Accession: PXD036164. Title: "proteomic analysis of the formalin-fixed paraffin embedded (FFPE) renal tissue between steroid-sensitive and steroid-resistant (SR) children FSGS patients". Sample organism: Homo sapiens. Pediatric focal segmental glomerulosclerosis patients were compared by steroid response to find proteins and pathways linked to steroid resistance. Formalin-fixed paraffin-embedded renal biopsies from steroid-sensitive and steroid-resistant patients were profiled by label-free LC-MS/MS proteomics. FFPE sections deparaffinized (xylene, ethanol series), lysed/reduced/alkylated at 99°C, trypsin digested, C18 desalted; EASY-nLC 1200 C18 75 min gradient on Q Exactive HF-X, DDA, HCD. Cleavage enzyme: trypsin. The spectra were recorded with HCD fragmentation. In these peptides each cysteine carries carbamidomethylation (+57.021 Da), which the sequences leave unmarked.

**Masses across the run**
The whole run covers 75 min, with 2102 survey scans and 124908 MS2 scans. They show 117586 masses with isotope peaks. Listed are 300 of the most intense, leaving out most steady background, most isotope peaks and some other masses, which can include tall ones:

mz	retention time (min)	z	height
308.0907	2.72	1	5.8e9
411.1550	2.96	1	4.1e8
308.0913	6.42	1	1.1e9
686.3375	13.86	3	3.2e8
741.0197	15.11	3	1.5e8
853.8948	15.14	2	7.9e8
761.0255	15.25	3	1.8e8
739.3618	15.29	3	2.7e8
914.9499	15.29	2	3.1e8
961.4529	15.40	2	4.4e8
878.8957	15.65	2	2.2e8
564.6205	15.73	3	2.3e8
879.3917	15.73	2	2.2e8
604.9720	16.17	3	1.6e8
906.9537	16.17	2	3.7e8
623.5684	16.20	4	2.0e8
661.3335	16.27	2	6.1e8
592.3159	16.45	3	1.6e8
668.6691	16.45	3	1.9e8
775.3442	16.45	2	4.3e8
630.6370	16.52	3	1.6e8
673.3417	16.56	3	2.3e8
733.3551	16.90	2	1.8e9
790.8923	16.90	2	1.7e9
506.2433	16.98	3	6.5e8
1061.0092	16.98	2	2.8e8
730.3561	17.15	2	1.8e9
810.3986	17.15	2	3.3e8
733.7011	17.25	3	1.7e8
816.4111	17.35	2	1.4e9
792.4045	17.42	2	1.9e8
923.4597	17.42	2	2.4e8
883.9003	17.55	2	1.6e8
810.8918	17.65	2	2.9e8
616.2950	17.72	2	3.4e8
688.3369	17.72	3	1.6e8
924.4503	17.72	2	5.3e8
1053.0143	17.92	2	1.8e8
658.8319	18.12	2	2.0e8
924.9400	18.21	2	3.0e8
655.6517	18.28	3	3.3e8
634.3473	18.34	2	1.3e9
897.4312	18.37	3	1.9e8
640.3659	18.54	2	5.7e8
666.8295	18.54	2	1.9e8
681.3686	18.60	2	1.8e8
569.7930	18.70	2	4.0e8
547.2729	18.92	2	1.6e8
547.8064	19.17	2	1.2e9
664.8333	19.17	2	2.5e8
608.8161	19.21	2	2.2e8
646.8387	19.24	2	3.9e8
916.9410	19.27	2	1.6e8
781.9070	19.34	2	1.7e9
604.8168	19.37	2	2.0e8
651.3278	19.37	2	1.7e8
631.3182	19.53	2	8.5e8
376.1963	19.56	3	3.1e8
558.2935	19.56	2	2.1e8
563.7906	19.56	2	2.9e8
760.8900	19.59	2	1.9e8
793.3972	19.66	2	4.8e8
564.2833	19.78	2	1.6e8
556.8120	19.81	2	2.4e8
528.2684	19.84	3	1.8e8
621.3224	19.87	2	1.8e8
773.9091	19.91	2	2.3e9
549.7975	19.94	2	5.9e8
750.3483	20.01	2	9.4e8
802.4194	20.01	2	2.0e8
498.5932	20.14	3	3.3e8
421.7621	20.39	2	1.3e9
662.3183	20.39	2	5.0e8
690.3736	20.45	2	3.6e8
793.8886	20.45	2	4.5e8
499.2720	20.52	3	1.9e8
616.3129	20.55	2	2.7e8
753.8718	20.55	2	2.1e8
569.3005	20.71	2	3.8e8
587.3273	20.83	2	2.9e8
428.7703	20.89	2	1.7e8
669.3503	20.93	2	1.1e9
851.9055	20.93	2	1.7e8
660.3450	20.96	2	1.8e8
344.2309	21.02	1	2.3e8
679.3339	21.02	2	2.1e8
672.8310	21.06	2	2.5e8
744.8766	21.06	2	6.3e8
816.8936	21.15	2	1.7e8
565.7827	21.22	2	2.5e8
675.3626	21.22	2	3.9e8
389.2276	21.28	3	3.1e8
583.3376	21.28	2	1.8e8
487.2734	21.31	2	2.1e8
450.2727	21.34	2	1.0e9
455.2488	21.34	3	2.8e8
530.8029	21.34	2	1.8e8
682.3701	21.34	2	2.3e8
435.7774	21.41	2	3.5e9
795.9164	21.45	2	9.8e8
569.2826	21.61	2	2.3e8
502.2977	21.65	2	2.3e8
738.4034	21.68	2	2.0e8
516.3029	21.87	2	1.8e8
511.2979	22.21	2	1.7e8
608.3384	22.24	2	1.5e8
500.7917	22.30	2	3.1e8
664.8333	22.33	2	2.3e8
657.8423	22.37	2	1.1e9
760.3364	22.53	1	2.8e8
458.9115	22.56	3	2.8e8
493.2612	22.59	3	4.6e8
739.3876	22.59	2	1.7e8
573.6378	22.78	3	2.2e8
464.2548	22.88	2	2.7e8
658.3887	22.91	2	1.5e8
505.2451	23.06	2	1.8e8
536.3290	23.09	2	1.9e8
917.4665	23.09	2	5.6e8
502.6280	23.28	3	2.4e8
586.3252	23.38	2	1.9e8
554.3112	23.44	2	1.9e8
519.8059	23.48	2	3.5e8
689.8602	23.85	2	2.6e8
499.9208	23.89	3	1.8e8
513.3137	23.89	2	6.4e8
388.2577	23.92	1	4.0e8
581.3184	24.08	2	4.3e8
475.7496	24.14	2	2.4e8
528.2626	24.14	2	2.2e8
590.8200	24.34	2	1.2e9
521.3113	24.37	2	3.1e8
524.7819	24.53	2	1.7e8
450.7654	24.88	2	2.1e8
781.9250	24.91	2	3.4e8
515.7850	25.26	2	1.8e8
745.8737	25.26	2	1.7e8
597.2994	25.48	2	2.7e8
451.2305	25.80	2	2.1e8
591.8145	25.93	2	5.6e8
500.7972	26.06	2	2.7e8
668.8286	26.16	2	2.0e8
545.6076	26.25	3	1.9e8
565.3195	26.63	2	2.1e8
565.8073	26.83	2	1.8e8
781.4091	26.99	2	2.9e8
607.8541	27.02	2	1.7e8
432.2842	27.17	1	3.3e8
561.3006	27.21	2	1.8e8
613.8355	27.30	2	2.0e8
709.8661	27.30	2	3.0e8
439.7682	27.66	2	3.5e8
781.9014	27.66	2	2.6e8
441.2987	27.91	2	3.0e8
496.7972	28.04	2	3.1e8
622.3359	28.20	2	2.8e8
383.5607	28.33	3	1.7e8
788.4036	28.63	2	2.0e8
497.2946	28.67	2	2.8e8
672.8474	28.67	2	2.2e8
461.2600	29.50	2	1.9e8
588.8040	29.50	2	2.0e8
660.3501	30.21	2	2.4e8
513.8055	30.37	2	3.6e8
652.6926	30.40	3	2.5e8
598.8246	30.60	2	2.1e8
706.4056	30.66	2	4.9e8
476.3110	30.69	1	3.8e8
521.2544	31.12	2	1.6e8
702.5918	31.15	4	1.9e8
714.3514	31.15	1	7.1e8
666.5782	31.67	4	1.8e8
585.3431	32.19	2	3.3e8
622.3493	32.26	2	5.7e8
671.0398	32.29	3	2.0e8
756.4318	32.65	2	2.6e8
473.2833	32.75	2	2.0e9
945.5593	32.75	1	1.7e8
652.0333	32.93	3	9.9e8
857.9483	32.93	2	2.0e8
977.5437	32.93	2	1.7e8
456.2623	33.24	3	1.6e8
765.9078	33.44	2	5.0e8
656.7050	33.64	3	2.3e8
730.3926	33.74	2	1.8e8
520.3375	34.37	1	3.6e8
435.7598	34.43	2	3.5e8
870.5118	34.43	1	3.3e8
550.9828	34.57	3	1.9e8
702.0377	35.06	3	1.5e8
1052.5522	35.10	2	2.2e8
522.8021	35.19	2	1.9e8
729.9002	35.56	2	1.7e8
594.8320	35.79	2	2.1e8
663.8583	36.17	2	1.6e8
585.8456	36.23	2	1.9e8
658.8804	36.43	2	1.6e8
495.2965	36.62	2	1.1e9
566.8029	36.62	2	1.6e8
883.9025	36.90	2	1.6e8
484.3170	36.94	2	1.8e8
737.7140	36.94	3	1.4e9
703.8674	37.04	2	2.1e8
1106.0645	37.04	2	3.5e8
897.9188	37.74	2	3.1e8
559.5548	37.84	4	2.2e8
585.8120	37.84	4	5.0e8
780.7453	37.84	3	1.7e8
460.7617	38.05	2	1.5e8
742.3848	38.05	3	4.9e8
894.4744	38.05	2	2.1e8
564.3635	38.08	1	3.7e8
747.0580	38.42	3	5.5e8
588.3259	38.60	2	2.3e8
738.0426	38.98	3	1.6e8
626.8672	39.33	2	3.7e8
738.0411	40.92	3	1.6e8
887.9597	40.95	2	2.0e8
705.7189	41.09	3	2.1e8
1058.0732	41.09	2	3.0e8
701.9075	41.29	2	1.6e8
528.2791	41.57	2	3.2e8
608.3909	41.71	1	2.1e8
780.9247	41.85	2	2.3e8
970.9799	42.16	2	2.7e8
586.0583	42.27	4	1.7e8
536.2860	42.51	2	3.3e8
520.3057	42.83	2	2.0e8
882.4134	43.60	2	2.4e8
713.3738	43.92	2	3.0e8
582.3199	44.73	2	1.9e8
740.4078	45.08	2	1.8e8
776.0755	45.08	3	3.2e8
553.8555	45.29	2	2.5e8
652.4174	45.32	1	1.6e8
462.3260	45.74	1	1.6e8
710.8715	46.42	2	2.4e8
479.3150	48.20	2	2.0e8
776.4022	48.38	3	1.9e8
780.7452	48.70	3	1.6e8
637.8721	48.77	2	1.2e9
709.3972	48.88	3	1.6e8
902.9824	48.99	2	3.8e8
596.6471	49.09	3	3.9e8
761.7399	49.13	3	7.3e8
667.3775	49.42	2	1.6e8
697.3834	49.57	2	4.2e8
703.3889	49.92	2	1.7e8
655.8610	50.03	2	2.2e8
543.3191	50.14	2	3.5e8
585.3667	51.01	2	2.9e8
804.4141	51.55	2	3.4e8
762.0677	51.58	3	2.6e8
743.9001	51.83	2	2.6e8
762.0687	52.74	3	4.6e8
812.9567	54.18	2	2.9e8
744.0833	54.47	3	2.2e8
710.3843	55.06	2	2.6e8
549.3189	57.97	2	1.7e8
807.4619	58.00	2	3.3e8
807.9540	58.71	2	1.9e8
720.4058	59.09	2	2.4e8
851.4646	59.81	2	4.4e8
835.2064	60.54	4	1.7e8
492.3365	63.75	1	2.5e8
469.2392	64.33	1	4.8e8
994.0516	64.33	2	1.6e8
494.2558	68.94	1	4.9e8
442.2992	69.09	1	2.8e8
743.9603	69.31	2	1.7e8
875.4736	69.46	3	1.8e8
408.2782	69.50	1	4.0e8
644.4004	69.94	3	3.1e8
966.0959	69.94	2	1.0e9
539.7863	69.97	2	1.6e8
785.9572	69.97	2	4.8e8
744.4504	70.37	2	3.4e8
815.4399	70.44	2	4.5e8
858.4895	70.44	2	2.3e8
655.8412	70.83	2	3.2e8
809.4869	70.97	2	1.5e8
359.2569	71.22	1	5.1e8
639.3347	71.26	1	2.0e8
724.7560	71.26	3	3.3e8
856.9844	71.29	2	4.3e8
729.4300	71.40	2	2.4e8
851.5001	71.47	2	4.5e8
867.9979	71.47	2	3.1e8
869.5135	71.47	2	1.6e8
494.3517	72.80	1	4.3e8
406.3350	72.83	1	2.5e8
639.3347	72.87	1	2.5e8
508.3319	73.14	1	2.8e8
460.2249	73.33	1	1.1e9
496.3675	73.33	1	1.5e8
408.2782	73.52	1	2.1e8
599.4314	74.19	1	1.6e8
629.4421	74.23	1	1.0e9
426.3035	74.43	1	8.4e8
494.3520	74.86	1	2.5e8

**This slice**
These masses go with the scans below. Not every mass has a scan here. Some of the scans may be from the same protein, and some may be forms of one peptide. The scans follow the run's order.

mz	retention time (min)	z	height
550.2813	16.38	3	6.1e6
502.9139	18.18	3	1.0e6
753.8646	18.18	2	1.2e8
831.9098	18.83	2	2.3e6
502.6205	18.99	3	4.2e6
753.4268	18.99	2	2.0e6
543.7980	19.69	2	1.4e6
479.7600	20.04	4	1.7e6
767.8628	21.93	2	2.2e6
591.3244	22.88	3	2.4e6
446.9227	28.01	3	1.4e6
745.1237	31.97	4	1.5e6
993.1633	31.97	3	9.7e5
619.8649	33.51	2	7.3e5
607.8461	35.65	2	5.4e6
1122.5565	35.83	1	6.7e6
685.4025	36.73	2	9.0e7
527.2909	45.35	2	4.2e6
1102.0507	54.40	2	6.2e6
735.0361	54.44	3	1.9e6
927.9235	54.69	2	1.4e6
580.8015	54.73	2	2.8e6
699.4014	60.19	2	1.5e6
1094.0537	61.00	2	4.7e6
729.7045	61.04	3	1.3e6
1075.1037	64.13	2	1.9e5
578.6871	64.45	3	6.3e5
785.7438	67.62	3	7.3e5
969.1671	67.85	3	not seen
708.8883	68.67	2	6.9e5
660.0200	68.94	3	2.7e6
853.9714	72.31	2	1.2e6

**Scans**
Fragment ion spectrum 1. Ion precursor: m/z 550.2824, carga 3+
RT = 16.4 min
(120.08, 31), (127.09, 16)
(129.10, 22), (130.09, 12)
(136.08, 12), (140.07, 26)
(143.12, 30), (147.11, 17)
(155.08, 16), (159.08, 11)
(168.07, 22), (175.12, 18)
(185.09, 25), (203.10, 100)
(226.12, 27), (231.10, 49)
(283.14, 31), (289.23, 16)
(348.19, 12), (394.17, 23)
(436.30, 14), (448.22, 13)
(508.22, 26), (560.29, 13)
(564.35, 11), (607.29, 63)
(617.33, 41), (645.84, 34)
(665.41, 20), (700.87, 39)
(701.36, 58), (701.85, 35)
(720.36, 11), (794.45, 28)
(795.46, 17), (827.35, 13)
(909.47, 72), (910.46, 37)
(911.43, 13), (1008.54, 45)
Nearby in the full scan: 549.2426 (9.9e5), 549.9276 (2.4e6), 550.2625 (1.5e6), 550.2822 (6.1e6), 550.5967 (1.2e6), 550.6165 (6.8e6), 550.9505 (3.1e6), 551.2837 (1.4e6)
First choice: TEQGPQVDETQFK(me)K
ID confidence: 0.90
Close rivals: none
From: Aldehyde dehydrogenase, mitochondrial (ALDH2, P05091)
Fragment annotation: {"F immonium": 120.08, "int. GP-28": 127.09, "y1-18": 129.10, "y1-17": 130.09, "y1": 147.11, "int. GP": 155.08, "a2": 203.10, "int. PQ": 226.12, "b2": 231.10, "int. QGP": 283.14, "y2": 289.23, "y3": 436.30, "y9-17^2+": 560.29, "y4": 564.35, "y10^2+": 617.33, "y11^2+": 645.84, "y5": 665.41, "y12-18^2+": 700.87, "y12-17^2+": 701.36, "y6": 794.45, "y7": 909.47, "y8": 1008.54}

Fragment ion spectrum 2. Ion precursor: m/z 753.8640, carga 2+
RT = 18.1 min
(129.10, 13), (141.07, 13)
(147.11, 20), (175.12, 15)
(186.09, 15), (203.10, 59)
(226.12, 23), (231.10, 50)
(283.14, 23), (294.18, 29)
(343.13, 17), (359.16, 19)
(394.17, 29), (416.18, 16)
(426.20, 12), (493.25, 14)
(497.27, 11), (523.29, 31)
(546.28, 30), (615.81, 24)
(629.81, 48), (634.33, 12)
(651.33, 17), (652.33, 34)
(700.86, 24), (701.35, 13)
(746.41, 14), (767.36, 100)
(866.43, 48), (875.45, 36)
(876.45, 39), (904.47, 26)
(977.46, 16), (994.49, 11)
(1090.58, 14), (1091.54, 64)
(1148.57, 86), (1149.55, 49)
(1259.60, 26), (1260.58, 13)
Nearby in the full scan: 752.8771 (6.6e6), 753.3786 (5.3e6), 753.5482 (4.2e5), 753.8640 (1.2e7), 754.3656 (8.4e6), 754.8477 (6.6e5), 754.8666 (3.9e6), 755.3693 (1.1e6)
Relative to scan 1, this peptide measures about 142.11 Da lighter. Shared peaks include scan 1's b2 and y1. Shifted by that mass: scan 1's y3 to 294.18 (y2 here), y5 to 523.29 (y4 here), y6 to 652.33 (y5 here), y7 to 767.36 (y6 here), y8 to 866.43 (y7 here).
First choice: TEQGPQVDETQFK
ID confidence: 0.99
Close rivals: none
From: Aldehyde dehydrogenase, mitochondrial (ALDH2, P05091)
Fragment annotation: {"y1-18": 129.10, "y1": 147.11, "int. QG": 186.09, "a2": 203.10, "int. PQ": 226.12, "b2": 231.10, "y2": 294.18, "b3": 359.16, "b4": 416.18, "y4": 523.29, "y9^2+": 546.28, "y11-18^2+": 629.81, "y5-18": 634.33, "y5": 652.33, "y6": 767.36, "y7": 866.43, "y8-17": 977.46, "y8": 994.49, "y9": 1091.54, "y10": 1148.57, "y11-17": 1259.60}

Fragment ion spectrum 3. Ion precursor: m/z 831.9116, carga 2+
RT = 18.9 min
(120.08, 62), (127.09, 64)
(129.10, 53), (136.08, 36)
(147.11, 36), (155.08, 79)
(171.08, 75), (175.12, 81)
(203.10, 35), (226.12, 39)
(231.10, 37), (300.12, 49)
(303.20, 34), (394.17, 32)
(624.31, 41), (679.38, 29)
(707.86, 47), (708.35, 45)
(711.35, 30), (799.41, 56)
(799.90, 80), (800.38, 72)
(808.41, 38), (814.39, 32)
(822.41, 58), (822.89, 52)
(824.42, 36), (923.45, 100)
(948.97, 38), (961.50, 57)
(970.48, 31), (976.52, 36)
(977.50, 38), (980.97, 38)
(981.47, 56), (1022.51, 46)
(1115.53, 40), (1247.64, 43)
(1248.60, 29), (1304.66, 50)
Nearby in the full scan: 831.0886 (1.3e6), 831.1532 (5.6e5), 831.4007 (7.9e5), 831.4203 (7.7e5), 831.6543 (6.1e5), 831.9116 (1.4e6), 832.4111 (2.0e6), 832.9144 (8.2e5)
Relative to scan 1, this peptide measures about 13.98 Da heavier. Recurring here: scan 1's b2 and y1. Moved by the same mass, divided by the ion's charge: that scan's y2 to 303.20, y5 to 679.38, y7 to 923.45, y8 to 1022.51, y10^2+ to 624.31.
First choice: TEQGPQVDETQFK(fo)K
ID confidence: 0.90
Close rivals: none
From: Aldehyde dehydrogenase, mitochondrial (ALDH2, P05091)
Fragment annotation: {"F immonium": 120.08, "y1-18": 129.10, "y1": 147.11, "a2": 203.10, "b2": 231.10, "y2": 303.20, "y10^2+": 624.31, "y5": 679.38, "y12-18^2+": 707.86, "y12-17^2+": 708.35, "y6": 808.41, "precursor-18^2+": 822.89, "y7": 923.45, "y8": 1022.51, "y10": 1247.64, "y11": 1304.66}

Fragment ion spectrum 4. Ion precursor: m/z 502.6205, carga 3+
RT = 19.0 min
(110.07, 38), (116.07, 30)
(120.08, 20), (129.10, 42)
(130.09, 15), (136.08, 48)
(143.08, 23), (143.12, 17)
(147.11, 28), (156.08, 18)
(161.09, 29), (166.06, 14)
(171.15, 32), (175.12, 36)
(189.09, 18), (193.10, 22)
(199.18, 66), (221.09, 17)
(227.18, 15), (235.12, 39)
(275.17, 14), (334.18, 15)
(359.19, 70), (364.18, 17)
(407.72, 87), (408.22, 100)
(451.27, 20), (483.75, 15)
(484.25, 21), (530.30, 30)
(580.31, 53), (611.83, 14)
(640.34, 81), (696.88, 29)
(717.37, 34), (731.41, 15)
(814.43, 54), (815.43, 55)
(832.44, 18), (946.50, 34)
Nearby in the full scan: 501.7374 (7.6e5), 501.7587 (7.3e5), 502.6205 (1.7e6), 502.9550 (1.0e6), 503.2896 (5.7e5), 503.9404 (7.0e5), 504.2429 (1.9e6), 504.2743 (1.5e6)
First choice: ILGYINTGK(me)QEGAK
ID confidence: 0.65
Close rivals: ILGYINTGKQE(me)GAK 0.20; something else 0.15
The doubt is over which residue is modified.
From: Aldehyde dehydrogenase, mitochondrial (ALDH2, P05091)
Fragment annotation under the best match: {"y1-18": 129.10, "y1-17": 130.09, "Y immonium": 136.08, "y1": 147.11, "int. GY-28": 193.10, "a2": 199.18, "int. GY": 221.09, "b2": 227.18, "y3": 275.17, "int. LGY": 334.18, "y8-17^2+": 408.22, "y10^2+": 530.30, "y11^2+": 611.83, "y12^2+": 640.34, "y13^2+": 696.88, "y7": 731.41, "b8-17": 815.43, "y9": 946.50}

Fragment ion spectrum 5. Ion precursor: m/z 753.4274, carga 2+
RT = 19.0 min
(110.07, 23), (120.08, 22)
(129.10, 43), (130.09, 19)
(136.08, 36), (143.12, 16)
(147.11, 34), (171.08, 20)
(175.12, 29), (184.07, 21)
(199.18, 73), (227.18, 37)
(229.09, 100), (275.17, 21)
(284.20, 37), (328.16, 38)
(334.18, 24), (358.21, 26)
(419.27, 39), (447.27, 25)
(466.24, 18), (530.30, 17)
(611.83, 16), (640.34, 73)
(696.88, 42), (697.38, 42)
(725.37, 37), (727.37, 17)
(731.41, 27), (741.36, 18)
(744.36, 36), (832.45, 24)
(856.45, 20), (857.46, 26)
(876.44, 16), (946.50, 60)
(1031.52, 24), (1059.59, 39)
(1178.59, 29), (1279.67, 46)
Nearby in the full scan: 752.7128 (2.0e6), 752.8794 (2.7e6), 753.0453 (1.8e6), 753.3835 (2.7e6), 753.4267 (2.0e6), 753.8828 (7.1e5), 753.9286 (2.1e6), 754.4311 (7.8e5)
First choice: ILGYINTGK(me)QEGAK
ID confidence: 0.65
Close rivals: ILGYINTGKQE(me)GAK 0.20; something else 0.15
The doubt is over which residue is modified.
From: Aldehyde dehydrogenase, mitochondrial (ALDH2, P05091)
Fragment annotation under the best match: {"y1-18": 129.10, "y1-17": 130.09, "Y immonium": 136.08, "y1": 147.11, "a2": 199.18, "b2": 227.18, "y3": 275.17, "b3": 284.20, "int. LGY": 334.18, "a4": 419.27, "b4": 447.27, "y10^2+": 530.30, "y11^2+": 611.83, "y12^2+": 640.34, "y13^2+": 696.88, "y13^2+ iso1": 697.38, "y7": 731.41, "b8": 832.45, "y9": 946.50, "y10": 1059.59, "y12": 1279.67}

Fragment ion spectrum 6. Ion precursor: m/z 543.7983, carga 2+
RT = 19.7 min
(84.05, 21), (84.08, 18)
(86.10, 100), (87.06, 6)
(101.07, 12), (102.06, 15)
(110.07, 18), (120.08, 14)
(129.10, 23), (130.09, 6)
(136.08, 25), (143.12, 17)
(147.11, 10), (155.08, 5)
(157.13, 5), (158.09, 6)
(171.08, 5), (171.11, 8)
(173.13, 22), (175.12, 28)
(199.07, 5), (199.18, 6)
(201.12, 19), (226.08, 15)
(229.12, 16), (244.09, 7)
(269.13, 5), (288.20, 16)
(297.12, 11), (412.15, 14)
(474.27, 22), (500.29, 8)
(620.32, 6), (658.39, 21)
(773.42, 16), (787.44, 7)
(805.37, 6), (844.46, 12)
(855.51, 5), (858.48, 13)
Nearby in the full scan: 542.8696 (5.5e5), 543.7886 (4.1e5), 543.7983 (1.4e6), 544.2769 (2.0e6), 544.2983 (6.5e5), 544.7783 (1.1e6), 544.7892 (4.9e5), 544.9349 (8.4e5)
First choice: VEASSLPEVR
ID confidence: 0.90
Close rivals: none
From: La-related protein 7 (LARP7, Q4G0J3)
Fragment annotation: {"E-18 immonium": 84.05, "L/I immonium": 86.10, "E immonium": 102.06, "y1-17": 158.09, "y1": 175.12, "a2": 201.12, "b2": 229.12, "y4": 500.29, "y7": 787.44, "y8": 858.48}

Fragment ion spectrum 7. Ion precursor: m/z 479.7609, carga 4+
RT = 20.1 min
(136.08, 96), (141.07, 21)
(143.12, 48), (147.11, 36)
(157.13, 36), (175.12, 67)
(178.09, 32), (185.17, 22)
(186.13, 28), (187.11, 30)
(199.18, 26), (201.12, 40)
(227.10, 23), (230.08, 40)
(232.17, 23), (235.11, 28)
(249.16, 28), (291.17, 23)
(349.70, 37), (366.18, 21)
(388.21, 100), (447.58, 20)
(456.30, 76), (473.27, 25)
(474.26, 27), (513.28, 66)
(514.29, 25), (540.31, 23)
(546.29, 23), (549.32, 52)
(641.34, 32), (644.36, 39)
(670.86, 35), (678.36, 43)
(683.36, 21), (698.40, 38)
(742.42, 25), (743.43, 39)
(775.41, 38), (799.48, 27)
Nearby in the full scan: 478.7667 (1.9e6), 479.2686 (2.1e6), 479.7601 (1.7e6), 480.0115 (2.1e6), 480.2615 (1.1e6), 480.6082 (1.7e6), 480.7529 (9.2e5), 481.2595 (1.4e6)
First choice: ADIIYPGHGPVIHNAEAK(me)
ID confidence: 0.20
Close rivals: ADIIYPGHGPVIHNAE(me)AK 0.20; something else 0.60
The doubt is over which residue is modified.
From: Endoribonuclease LACTB2 (LACTB2, Q53H82), if the peptide is right
Fragment annotation under the best match: {"Y immonium": 136.08, "y1-18": 143.12, "y2": 232.17, "y13^3+": 447.58, "y5": 546.29, "y13^2+": 670.86, "y6": 683.36}

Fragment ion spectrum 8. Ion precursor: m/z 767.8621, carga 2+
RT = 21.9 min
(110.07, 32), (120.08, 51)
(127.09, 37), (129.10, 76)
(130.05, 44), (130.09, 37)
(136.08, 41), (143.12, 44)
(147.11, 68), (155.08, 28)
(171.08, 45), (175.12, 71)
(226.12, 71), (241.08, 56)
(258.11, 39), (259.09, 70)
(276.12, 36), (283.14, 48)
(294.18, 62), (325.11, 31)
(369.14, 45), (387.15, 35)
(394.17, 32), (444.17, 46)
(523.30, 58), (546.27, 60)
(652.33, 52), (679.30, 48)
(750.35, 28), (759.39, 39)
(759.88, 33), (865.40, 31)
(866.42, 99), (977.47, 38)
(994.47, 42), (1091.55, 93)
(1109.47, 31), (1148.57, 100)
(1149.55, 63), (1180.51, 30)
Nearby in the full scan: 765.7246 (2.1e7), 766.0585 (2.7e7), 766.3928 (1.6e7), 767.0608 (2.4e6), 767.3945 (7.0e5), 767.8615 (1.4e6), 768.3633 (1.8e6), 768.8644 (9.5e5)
Against scan 2, this peptide measures about 28.00 Da heavier. Shared peaks include that scan's y2, y4, y5, y7, y8, y9, y9^2+ and y10. Moved by the same mass: that scan's b2 to 259.09, b3 to 387.15, b4 to 444.17.
First choice: (fo)-TEQGPQVDETQFK
ID confidence: 0.90
Close rivals: none
From: Aldehyde dehydrogenase, mitochondrial (ALDH2, P05091)
Fragment annotation: {"F immonium": 120.08, "int. GP-28": 127.09, "y1-18": 129.10, "b1": 130.05, "y1-17": 130.09, "y1": 147.11, "int. GP": 155.08, "int. PQ": 226.12, "b2-18": 241.08, "b2": 259.09, "int. QGP": 283.14, "y2": 294.18, "b3-18": 369.14, "b3": 387.15, "b4": 444.17, "y4": 523.30, "y9^2+": 546.27, "y5": 652.33, "b7-18": 750.35, "y7": 866.42, "y8-17": 977.47, "y8": 994.47, "y9": 1091.55, "y10": 1148.57}

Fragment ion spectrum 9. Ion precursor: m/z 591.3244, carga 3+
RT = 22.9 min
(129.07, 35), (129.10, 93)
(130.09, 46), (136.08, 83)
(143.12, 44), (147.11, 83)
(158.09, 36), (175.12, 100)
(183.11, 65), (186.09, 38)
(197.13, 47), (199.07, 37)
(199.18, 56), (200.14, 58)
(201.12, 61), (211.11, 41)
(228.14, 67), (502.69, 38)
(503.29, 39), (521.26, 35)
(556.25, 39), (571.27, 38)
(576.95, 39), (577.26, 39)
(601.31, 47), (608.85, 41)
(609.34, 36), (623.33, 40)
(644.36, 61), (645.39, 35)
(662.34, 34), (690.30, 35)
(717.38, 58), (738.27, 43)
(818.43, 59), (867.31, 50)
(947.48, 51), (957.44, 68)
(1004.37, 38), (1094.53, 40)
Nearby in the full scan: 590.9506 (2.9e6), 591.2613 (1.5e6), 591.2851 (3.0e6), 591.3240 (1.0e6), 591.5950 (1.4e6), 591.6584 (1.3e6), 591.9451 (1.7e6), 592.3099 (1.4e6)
First choice: LNEQASEEILK(me)VEQK
ID confidence: 0.40
Close rivals: something else 0.60
From: Protein SET (SET, Q01105), if the peptide is right
Fragment annotation: {"y1-18": 129.10, "y1-17": 130.09, "y1": 147.11, "a2": 200.14, "b2-17": 211.11, "b2": 228.14, "y4": 503.29, "y10^2+": 608.85, "y11^2+": 644.36, "y5": 645.39}

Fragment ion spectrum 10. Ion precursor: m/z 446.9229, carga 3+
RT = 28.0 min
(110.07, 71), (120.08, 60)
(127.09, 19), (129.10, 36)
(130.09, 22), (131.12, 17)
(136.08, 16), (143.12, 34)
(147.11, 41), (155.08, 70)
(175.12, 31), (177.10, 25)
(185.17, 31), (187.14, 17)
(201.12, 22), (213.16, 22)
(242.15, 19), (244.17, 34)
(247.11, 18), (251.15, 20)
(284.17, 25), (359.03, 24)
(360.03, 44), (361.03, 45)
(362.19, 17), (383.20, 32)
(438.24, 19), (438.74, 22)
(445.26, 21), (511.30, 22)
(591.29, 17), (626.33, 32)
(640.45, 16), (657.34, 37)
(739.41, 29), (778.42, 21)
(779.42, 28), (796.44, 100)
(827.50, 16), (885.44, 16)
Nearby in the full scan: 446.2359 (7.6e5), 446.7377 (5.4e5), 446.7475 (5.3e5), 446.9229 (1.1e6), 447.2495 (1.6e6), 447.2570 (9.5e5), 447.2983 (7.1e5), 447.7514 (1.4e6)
First choice: unknown

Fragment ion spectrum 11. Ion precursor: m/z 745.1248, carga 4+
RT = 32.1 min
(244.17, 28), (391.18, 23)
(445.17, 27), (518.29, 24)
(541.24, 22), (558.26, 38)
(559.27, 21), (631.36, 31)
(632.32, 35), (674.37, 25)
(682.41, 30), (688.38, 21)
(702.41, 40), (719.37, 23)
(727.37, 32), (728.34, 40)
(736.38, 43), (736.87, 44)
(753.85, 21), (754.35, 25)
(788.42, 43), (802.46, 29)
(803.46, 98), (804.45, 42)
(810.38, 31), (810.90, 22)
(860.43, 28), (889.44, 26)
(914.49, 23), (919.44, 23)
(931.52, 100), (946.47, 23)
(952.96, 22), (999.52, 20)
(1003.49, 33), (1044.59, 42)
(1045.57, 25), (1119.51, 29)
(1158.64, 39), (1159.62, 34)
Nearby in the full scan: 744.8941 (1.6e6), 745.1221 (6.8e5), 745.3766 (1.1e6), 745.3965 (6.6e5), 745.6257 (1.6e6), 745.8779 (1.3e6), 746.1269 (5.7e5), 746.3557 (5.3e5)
First choice: unknown

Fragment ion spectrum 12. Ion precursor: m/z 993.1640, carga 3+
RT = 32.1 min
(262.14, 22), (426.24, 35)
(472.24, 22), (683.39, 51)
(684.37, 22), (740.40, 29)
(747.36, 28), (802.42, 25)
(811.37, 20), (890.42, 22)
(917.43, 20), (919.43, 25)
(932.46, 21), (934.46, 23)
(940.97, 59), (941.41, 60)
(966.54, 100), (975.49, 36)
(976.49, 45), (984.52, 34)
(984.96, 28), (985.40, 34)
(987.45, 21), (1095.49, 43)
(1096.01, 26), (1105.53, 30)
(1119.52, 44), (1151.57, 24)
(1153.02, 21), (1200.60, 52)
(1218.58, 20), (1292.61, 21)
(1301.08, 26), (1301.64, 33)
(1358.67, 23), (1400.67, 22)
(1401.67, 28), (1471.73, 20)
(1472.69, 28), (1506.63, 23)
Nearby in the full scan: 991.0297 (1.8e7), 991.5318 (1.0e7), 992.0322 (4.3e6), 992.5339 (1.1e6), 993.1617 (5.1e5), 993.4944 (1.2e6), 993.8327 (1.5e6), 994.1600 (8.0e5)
First choice: KTFPTVNPSTGEVICQVAEGDK(me)EDVDK
ID confidence: 0.15
Close rivals: KTFPTVNPSTGEVICQVAEGDKE(me)DVDK 0.05; KTFPTVNPSTGEVICQVAEGDKED(me)VDK 0.05; something else 0.75
The doubt is over which residue is modified.
From: Aldehyde dehydrogenase, mitochondrial (ALDH2, P05091), if the peptide is right
Fragment annotation under the best match: {"y2": 262.14, "y8": 919.43, "y20^2+": 1095.49, "y10": 1119.52, "y11": 1218.58, "y24-17^2+": 1292.61, "b25^2+": 1358.67}

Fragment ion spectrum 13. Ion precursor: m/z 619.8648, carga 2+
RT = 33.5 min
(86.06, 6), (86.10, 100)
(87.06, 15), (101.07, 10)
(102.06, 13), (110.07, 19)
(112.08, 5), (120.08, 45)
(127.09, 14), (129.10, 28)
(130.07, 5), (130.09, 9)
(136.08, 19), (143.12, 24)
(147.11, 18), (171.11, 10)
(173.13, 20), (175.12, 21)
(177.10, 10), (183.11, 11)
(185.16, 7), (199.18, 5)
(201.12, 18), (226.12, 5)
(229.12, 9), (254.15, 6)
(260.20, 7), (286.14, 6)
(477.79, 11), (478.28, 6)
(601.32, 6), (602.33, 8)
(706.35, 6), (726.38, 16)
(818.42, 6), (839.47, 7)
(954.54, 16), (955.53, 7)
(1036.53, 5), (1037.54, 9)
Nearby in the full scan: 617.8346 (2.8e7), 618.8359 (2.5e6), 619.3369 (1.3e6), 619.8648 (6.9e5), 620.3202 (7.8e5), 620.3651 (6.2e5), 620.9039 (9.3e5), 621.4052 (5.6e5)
First choice: GLNPGK(fo)AIAEIK
ID confidence: 0.40
Close rivals: KGLDGIPGTPGVK 0.05; something else 0.55
Another sequence also explains some of the peaks.
From: Succinate dehydrogenase [ubiquinone] iron-sulfur subunit, mitochondrial (SDHB, P21912), if the peptide is right
Fragment annotation under the best match: {"L/I immonium": 86.10, "N immonium": 87.06, "E immonium": 102.06, "y1-18": 129.10, "y1-17": 130.09, "a2": 143.12, "y1": 147.11, "b2": 171.11, "y2": 260.20, "y9^2+": 477.79}

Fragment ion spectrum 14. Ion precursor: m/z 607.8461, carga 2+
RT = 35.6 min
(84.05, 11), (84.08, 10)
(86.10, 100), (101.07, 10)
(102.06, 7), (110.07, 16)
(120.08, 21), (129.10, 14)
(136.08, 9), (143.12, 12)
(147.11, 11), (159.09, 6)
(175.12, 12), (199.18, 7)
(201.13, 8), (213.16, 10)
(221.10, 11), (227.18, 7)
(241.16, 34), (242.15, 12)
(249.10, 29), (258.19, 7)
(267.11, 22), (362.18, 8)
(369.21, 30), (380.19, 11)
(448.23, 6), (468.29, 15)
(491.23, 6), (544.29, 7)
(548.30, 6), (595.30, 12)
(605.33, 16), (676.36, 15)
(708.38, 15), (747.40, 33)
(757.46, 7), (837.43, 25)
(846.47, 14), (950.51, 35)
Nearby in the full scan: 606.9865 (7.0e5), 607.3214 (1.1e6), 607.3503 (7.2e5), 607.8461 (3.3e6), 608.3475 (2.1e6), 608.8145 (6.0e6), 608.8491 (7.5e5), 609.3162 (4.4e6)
First choice: (fo)-VIQVAAGSSNLK
ID confidence: 0.85
Close rivals: something else 0.15
From: Aldehyde dehydrogenase, mitochondrial (ALDH2, P05091)
Fragment annotation: {"Q-17 immonium": 84.05, "K-17 immonium": 84.08, "L/I immonium": 86.10, "Q immonium": 101.07, "y1-18": 129.10, "y1": 147.11, "a2": 213.16, "b2": 241.16, "int. IQ": 242.15, "b3": 369.21, "b4": 468.29, "y6": 605.33, "y7": 676.36, "y8": 747.40, "y9": 846.47}

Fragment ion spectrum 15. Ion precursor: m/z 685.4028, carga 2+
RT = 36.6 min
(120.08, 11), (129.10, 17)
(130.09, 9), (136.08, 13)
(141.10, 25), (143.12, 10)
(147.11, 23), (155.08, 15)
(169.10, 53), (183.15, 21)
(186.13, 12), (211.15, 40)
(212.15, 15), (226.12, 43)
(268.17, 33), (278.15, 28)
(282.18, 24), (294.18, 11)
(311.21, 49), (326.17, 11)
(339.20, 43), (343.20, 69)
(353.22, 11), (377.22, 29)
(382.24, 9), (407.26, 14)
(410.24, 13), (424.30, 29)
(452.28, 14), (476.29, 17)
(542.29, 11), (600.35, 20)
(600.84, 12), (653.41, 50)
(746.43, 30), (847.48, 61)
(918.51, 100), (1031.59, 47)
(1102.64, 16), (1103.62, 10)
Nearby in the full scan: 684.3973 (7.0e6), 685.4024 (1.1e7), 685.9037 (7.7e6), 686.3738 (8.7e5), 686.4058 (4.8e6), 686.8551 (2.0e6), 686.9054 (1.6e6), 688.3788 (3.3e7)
First choice: LGPALATGNVVVMK
ID confidence: 0.99
Close rivals: none
From: Aldehyde dehydrogenase, mitochondrial (ALDH2, P05091)
Fragment annotation: {"y1-18": 129.10, "y1-17": 130.09, "int. PA-28": 141.10, "a2": 143.12, "y1": 147.11, "int. GP": 155.08, "int. PA": 169.10, "int. GPA": 226.12, "b3": 268.17, "y2": 278.15, "int. PAL": 282.18, "a4": 311.21, "b4": 339.20, "int. LATG": 343.20, "y3": 377.22, "y4": 476.29, "y12^2+": 600.35, "y7": 746.43, "y8": 847.48, "y9": 918.51, "y10": 1031.59, "y11": 1102.64}

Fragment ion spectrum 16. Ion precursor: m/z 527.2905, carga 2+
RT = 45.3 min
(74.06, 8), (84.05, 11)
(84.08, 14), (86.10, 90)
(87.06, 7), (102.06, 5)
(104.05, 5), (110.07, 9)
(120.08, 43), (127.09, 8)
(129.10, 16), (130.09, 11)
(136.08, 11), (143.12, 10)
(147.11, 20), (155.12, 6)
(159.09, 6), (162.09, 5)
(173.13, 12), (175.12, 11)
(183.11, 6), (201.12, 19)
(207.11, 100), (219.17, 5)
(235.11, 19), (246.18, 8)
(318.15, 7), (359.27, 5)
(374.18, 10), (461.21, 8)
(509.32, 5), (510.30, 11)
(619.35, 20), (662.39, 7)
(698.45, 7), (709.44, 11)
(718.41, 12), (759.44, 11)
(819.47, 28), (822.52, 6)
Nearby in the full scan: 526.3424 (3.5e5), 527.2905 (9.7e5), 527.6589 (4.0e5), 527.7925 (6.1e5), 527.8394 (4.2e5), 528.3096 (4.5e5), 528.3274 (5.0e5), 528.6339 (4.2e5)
First choice: SFTVMELVK
ID confidence: 0.99
Close rivals: none
From: Endoribonuclease LACTB2 (LACTB2, Q53H82)
Fragment annotation: {"T immonium": 74.06, "E-18 immonium": 84.05, "K-17 immonium": 84.08, "L/I immonium": 86.10, "E immonium": 102.06, "M immonium": 104.05, "F immonium": 120.08, "y1-18": 129.10, "y1-17": 130.09, "y1": 147.11, "int. TV-28": 173.13, "int. TV-18": 183.11, "int. TV": 201.12, "a2": 207.11, "b2": 235.11, "y2": 246.18, "b3-18": 318.15, "y3": 359.27, "int. MEL": 374.18, "y5": 619.35, "y6": 718.41, "y7": 819.47}

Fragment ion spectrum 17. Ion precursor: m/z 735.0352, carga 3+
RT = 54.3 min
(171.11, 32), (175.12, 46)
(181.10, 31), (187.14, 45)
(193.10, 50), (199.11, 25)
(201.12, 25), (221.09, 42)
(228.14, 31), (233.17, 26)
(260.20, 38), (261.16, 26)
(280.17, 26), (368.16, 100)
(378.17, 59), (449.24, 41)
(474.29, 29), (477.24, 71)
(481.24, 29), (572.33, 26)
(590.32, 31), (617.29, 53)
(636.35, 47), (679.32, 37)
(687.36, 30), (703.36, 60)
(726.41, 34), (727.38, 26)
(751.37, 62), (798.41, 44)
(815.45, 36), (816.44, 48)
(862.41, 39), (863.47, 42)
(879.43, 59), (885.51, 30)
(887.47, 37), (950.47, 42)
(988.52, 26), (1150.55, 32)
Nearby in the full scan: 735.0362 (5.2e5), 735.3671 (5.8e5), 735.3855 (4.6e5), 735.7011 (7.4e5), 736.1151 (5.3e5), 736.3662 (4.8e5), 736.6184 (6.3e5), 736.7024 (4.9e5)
First choice: GYFIQPTVFGDVQDGM(ox)TIAK
ID confidence: 0.90
Close rivals: none
From: Aldehyde dehydrogenase, mitochondrial (ALDH2, P05091)
Fragment annotation: {"a2": 193.10, "y2-17": 201.12, "b2": 221.09, "b3": 368.16, "b4": 481.24, "y6": 636.35, "y7": 751.37, "y8-17": 862.41, "y8": 879.43, "y11": 1150.55}

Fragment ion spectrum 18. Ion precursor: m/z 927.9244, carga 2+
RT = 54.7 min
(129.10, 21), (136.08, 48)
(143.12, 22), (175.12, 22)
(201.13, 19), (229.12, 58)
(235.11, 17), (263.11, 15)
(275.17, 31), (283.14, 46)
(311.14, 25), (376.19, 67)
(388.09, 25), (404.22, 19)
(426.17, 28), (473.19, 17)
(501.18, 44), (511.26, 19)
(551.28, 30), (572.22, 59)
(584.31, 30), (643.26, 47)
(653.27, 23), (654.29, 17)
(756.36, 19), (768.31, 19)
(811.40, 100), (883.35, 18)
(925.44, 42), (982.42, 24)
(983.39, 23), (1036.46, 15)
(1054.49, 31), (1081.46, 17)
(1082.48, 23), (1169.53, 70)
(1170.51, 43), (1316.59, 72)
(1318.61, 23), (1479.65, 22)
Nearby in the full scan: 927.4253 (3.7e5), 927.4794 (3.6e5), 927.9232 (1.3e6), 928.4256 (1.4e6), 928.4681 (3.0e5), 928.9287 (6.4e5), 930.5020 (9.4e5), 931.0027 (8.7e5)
First choice: IDFYFDENPYFENK(me)
ID confidence: 0.80
Close rivals: IDFYFDENPYFE(me)NK 0.05; something else 0.15
The doubt is over which residue is modified.
From: Protein SET (SET, Q01105) (or a close relative)
Fragment annotation under the best match: {"Y immonium": 136.08, "y1-18": 143.12, "a2": 201.13, "b2": 229.12, "int. DF": 263.11, "y2": 275.17, "int. FY-28": 283.14, "int. FY": 311.14, "b3": 376.19, "y3": 404.22, "int. DFY": 426.17, "y4": 551.28, "y6": 811.40, "y7": 925.44, "y8": 1054.49, "y9": 1169.53, "y10": 1316.59, "y11": 1479.65}

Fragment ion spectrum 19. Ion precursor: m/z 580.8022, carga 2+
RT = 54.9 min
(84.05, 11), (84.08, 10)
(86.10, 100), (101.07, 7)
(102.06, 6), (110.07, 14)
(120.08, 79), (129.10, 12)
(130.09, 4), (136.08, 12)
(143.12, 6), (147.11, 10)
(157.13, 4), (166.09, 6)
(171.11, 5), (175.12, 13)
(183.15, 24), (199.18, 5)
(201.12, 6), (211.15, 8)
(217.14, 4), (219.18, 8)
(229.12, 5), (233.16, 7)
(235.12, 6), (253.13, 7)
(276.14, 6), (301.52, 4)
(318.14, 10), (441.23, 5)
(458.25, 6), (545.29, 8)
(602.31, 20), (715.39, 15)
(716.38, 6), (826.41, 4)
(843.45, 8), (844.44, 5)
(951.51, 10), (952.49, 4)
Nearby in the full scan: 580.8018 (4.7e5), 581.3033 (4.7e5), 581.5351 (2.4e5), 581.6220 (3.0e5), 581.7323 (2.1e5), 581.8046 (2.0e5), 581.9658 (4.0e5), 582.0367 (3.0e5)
First choice: (fo)-AAFQLGSPWR
ID confidence: 0.85
Close rivals: something else 0.15
From: Aldehyde dehydrogenase, mitochondrial (ALDH2, P05091)
Fragment annotation: {"Q-17 immonium": 84.05, "L/I immonium": 86.10, "Q immonium": 101.07, "F immonium": 120.08, "int. LG-28": 143.12, "int. LG": 171.11, "y1": 175.12, "int. FQ": 276.14, "b3": 318.14, "y3-17": 441.23, "y3": 458.25, "y4": 545.29, "y5": 602.31, "y6": 715.39, "y7-17": 826.41, "y7": 843.45}

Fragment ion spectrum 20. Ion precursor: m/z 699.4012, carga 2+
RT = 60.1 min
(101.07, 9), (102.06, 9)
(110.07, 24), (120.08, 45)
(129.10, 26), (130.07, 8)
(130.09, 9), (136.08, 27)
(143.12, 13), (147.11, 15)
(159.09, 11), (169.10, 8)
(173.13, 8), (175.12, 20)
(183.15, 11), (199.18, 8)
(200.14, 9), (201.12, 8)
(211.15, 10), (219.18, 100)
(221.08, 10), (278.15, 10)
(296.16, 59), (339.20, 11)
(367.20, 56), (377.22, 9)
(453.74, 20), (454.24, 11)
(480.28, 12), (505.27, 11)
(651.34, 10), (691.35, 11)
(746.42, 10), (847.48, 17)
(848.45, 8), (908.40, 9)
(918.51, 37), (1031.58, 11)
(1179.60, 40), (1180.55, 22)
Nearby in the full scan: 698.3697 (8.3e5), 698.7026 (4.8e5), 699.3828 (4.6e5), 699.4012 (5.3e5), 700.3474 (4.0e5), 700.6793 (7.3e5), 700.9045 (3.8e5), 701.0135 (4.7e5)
Against scan 15, the neutral mass is about 28.00 Da heavier. Shared peaks include scan 15's y1, y2, y3, y7, y8, y9 and y10. Moved by the same mass: that scan's b3 to 296.16, b4 to 367.20.
First choice: (fo)-LGPALATGNVVVMK
ID confidence: 0.90
Close rivals: none
From: Aldehyde dehydrogenase, mitochondrial (ALDH2, P05091)
Fragment annotation: {"y1-18": 129.10, "y1-17": 130.09, "y1": 147.11, "y2": 278.15, "b3": 296.16, "a4": 339.20, "b4": 367.20, "y3": 377.22, "b5": 480.28, "y7": 746.42, "y8": 847.48, "y9": 918.51, "y10": 1031.58}

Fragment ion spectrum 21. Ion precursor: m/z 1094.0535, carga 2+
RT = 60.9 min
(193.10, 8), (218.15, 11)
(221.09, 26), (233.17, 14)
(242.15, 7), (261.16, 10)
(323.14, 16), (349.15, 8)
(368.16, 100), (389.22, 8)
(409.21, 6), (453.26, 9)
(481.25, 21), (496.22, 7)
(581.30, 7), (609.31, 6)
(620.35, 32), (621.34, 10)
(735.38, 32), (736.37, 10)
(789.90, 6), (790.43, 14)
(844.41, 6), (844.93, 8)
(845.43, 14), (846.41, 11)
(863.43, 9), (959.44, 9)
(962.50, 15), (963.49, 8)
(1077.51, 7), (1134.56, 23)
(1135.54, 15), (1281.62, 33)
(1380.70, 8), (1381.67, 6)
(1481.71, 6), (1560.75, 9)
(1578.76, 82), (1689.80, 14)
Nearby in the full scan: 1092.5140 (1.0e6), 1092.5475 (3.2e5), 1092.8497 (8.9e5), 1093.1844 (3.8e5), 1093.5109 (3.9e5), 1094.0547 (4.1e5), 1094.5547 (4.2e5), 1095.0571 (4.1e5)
Compared with scan 17, the neutral mass is about 15.99 Da lighter. Recurring here: that scan's b2, b3 and b4. Shifted by that mass: scan 17's y6 to 620.35, y7 to 735.38, y8 to 863.43, y11 to 1134.56.
First choice: GYFIQPTVFGDVQDGMTIAK
ID confidence: 0.99
Close rivals: none
From: Aldehyde dehydrogenase, mitochondrial (ALDH2, P05091)
Fragment annotation: {"a2": 193.10, "y2": 218.15, "b2": 221.09, "int. FI-28": 233.17, "int. IQ": 242.15, "int. FI": 261.16, "b3": 368.16, "int. FIQ": 389.22, "b4": 481.25, "b5": 609.31, "y6": 620.35, "y7": 735.38, "y15^2+": 789.90, "y16-18^2+": 844.93, "y8-18": 845.43, "y8-17": 846.41, "y8": 863.43, "y9": 962.50, "y11": 1134.56, "y12": 1281.62, "y13": 1380.70}

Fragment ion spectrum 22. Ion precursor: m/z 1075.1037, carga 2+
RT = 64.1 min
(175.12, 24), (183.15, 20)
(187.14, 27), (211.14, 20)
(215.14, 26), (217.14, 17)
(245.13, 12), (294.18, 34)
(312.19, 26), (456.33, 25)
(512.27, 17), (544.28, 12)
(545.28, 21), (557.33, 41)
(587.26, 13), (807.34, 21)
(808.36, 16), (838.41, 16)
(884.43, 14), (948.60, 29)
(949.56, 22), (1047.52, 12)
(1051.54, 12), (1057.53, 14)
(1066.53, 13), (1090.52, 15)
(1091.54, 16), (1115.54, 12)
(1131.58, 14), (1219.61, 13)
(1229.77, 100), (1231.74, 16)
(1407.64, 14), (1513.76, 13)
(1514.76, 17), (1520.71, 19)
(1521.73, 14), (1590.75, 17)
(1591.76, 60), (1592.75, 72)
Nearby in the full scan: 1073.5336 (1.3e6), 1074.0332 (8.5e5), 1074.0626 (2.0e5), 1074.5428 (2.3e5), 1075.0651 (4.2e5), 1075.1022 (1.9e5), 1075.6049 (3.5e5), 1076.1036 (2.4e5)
First choice: TSSTDLSDIPALPANPIPVIK
ID confidence: 0.55
Close rivals: something else 0.45
From: Poly(A) polymerase alpha (PAPOLA, P51003), if the peptide is right
Fragment annotation: {"y4": 456.33, "b6-18": 587.26, "b8": 807.34, "y9": 948.60, "y12": 1229.77}

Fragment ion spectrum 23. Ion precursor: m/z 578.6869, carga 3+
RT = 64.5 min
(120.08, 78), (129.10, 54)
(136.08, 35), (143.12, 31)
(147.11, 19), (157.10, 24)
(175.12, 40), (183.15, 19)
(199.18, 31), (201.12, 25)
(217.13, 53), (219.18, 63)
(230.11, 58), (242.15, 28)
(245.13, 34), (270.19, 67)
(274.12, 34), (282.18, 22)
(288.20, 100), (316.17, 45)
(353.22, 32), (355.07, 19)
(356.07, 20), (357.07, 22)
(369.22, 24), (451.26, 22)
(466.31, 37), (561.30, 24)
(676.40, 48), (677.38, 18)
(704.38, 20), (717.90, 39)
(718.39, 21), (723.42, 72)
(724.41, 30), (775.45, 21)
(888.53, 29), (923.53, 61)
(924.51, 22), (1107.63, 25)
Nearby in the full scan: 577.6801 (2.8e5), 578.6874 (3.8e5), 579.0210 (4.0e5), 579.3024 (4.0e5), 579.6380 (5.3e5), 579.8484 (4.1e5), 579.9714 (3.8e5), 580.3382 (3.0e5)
First choice: GVLIPFALSLPEKPPR
ID confidence: 0.90
Close rivals: none
From: Kelch repeat and BTB domain-containing protein 11 (KBTBD11, O94819)
Fragment annotation: {"F immonium": 120.08, "a2": 129.10, "b2": 157.10, "y1": 175.12, "y3": 369.22, "y12^2+": 676.40, "y6": 723.42, "y13-17^2+": 724.41, "y8": 923.53}

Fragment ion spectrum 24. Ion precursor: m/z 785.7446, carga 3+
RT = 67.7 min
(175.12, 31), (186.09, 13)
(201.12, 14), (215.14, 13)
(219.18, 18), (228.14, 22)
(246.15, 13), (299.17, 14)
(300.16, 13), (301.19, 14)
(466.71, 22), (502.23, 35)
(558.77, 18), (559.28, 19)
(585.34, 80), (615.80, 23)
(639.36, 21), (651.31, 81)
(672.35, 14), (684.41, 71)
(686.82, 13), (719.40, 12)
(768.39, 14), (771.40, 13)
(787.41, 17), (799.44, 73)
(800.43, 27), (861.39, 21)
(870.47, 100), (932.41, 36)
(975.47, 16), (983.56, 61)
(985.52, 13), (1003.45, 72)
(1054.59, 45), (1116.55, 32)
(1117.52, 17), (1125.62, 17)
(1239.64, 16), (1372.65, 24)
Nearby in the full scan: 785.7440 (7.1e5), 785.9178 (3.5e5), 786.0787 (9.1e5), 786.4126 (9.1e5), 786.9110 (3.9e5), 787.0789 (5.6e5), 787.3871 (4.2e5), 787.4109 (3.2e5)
First choice: ARPEDYEAALNAALADVPELAR
ID confidence: 0.99
Close rivals: none
From: 1,4-alpha-glucan-branching enzyme (GBE1, Q04446)
Fragment annotation: {"y1": 175.12, "int. NA": 186.09, "int. ALN": 299.17, "b8^2+": 466.71, "b9^2+": 502.23, "b10^2+": 558.77, "y5": 585.34, "b11^2+": 615.80, "b12^2+": 651.31, "y6": 684.41, "b13^2+": 686.82, "y7": 799.44, "b7": 861.39, "y8": 870.47, "b8": 932.41, "y9": 983.56, "b9": 1003.45, "y10": 1054.59, "b10": 1116.55, "y11": 1125.62, "b13": 1372.65}

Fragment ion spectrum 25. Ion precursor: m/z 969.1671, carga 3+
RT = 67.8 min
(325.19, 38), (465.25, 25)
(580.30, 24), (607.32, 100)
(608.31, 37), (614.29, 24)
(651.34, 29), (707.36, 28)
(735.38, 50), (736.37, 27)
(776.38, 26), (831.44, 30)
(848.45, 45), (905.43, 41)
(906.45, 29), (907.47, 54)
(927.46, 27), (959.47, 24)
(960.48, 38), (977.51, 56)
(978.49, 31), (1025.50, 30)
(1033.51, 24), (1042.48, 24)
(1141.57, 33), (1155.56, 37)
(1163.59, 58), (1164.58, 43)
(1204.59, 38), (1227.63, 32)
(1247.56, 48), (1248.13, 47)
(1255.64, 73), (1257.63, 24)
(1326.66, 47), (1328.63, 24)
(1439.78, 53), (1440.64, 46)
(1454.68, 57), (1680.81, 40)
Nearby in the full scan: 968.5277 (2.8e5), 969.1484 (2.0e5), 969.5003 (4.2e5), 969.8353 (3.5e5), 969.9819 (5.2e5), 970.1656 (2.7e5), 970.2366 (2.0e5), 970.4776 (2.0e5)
First choice: K(me)ASYSGVSLFSNPVQYWEIQPSTFR
ID confidence: 0.35
Close rivals: something else 0.65
From: Decorin (DCN, P07585), if the peptide is right
Fragment annotation: {"int. PVQ": 325.19, "y5": 607.32, "b6": 608.31, "y6": 735.38, "y7-17": 831.44, "y7": 848.45, "b9": 907.47, "y8-17": 960.48, "y8": 977.51, "b11": 1141.57, "y9": 1163.59, "a12": 1227.63, "b12": 1255.64, "y10": 1326.66, "y11": 1454.68}

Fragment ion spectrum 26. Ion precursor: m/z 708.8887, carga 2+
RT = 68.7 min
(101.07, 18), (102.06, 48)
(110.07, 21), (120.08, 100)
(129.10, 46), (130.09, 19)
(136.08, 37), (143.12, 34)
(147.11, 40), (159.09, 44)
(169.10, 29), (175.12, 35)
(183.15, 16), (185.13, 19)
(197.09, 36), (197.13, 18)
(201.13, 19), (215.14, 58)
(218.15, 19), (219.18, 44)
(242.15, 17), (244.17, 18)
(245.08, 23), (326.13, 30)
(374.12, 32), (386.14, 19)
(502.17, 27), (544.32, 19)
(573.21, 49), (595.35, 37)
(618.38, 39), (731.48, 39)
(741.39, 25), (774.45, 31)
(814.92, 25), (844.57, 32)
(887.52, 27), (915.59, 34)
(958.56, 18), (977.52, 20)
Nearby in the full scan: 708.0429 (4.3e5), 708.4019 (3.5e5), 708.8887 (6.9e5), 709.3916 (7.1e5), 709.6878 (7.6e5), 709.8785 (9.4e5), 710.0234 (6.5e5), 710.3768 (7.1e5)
First choice: (fo)-TDEQALLSSILAK
ID confidence: 0.90
Close rivals: none
From: Ragulator complex protein LAMTOR1 (LAMTOR1, Q6IAA8)
Fragment annotation: {"Q immonium": 101.07, "a1": 102.06, "y1-18": 129.10, "y1-17": 130.09, "y1": 147.11, "y2-17": 201.13, "y2": 218.15, "b2": 245.08, "b3": 374.12, "b4": 502.17, "b5": 573.21, "y6": 618.38, "y7": 731.48, "y9": 915.59}

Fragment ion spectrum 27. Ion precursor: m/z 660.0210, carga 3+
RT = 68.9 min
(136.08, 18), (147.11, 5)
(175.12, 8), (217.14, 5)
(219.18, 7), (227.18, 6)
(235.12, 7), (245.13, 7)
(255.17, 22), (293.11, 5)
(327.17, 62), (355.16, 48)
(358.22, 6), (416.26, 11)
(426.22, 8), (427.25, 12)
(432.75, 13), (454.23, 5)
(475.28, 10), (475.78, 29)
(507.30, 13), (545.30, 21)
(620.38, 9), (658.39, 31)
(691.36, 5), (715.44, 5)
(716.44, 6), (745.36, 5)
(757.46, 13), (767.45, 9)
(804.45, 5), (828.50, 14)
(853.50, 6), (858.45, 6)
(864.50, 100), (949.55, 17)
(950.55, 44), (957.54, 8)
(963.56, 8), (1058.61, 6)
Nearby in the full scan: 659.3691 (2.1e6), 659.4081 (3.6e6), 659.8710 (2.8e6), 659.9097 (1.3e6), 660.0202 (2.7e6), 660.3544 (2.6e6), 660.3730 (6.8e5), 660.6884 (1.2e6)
First choice: FTAPQAELYEAVLEIQR
ID confidence: 0.99
Close rivals: none
From: Xaa-Pro aminopeptidase 3 (XPNPEP3, Q9NQH7)
Fragment annotation: {"Y immonium": 136.08, "y1": 175.12, "y3": 416.26, "y4": 545.30, "y5": 658.39, "b7": 745.36, "y6": 757.46, "y7": 828.50, "b8": 858.45, "y8": 957.54}

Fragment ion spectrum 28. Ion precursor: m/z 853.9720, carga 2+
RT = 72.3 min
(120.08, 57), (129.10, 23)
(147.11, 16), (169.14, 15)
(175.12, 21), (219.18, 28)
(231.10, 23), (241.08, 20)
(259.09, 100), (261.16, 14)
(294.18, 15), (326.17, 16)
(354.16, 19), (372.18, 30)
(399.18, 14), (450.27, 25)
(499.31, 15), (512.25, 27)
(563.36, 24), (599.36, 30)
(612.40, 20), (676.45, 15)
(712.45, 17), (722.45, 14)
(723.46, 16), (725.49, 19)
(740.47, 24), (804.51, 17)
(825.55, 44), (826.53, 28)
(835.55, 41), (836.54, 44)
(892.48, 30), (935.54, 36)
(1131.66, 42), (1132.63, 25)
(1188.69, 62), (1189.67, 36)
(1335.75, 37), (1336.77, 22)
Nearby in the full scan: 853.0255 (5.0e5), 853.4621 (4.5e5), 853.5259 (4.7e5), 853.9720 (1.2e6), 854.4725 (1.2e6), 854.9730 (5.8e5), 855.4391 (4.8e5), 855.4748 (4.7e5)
First choice: EEIFGPVMQILK(fo)FK
ID confidence: 0.90
Close rivals: none
From: Aldehyde dehydrogenase, mitochondrial (ALDH2, P05091)
Fragment annotation: {"F immonium": 120.08, "y1-18": 129.10, "y1": 147.11, "a2": 231.10, "b2-18": 241.08, "b2": 259.09, "y2": 294.18, "b3-18": 354.16, "b3": 372.18, "y3": 450.27, "y4": 563.36, "y5": 676.45, "y6": 804.51, "y7": 935.54, "y9": 1131.66, "y10": 1188.69, "y11": 1335.75}

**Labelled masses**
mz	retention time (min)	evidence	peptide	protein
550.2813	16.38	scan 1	TEQGPQVDETQFK(me)K	ALDH2
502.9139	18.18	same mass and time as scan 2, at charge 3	TEQGPQVDETQFK	ALDH2
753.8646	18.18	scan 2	TEQGPQVDETQFK	ALDH2
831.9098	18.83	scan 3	TEQGPQVDETQFK(fo)K	ALDH2
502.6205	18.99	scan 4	ILGYINTGK(me)QEGAK (site uncertain)	ALDH2
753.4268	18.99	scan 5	ILGYINTGK(me)QEGAK (site uncertain)	ALDH2
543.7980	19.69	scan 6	VEASSLPEVR	LARP7
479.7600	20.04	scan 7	ADIIYPGHGPVIHNAEAK(me) (only a guess)	LACTB2, if the peptide is right
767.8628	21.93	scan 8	(fo)-TEQGPQVDETQFK	ALDH2
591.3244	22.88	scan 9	LNEQASEEILK(me)VEQK (only a guess)	SET, if the peptide is right
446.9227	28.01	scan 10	unlabelled	-
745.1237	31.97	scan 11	unlabelled	-
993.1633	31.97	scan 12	KTFPTVNPSTGEVICQVAEGDK(me)EDVDK (only a guess)	ALDH2, if the peptide is right
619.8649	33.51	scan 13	GLNPGK(fo)AIAEIK (only a guess)	SDHB, if the peptide is right
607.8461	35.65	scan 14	(fo)-VIQVAAGSSNLK	ALDH2
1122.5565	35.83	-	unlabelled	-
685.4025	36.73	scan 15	LGPALATGNVVVMK	ALDH2
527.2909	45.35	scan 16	SFTVMELVK	LACTB2
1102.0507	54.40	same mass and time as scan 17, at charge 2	GYFIQPTVFGDVQDGM(ox)TIAK	ALDH2
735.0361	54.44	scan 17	GYFIQPTVFGDVQDGM(ox)TIAK	ALDH2
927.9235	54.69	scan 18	IDFYFDENPYFENK(me) (site uncertain)	SET (or a close relative)
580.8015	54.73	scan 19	(fo)-AAFQLGSPWR	ALDH2
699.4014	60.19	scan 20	(fo)-LGPALATGNVVVMK	ALDH2
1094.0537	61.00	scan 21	GYFIQPTVFGDVQDGMTIAK	ALDH2
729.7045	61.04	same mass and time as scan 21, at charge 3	GYFIQPTVFGDVQDGMTIAK	ALDH2
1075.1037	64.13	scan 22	TSSTDLSDIPALPANPIPVIK (uncertain)	PAPOLA, if the peptide is right
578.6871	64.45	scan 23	GVLIPFALSLPEKPPR	KBTBD11
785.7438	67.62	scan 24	ARPEDYEAALNAALADVPELAR	GBE1
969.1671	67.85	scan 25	K(me)ASYSGVSLFSNPVQYWEIQPSTFR (only a guess)	DCN, if the peptide is right
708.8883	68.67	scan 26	(fo)-TDEQALLSSILAK	LAMTOR1
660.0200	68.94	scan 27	FTAPQAELYEAVLEIQR	XPNPEP3
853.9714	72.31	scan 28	EEIFGPVMQILK(fo)FK	ALDH2

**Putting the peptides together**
- Scans 1, 2, 3, 4, 5, 8, 14, 15, 17, 19, 20, 21 and 28: 8 peptides of Aldehyde dehydrogenase, mitochondrial (ALDH2, P05091). These scans cover residues 85-94, 196-209, 269-280, 356-383 and 395-428 of its 517 residues. Scan 12 may belong here too.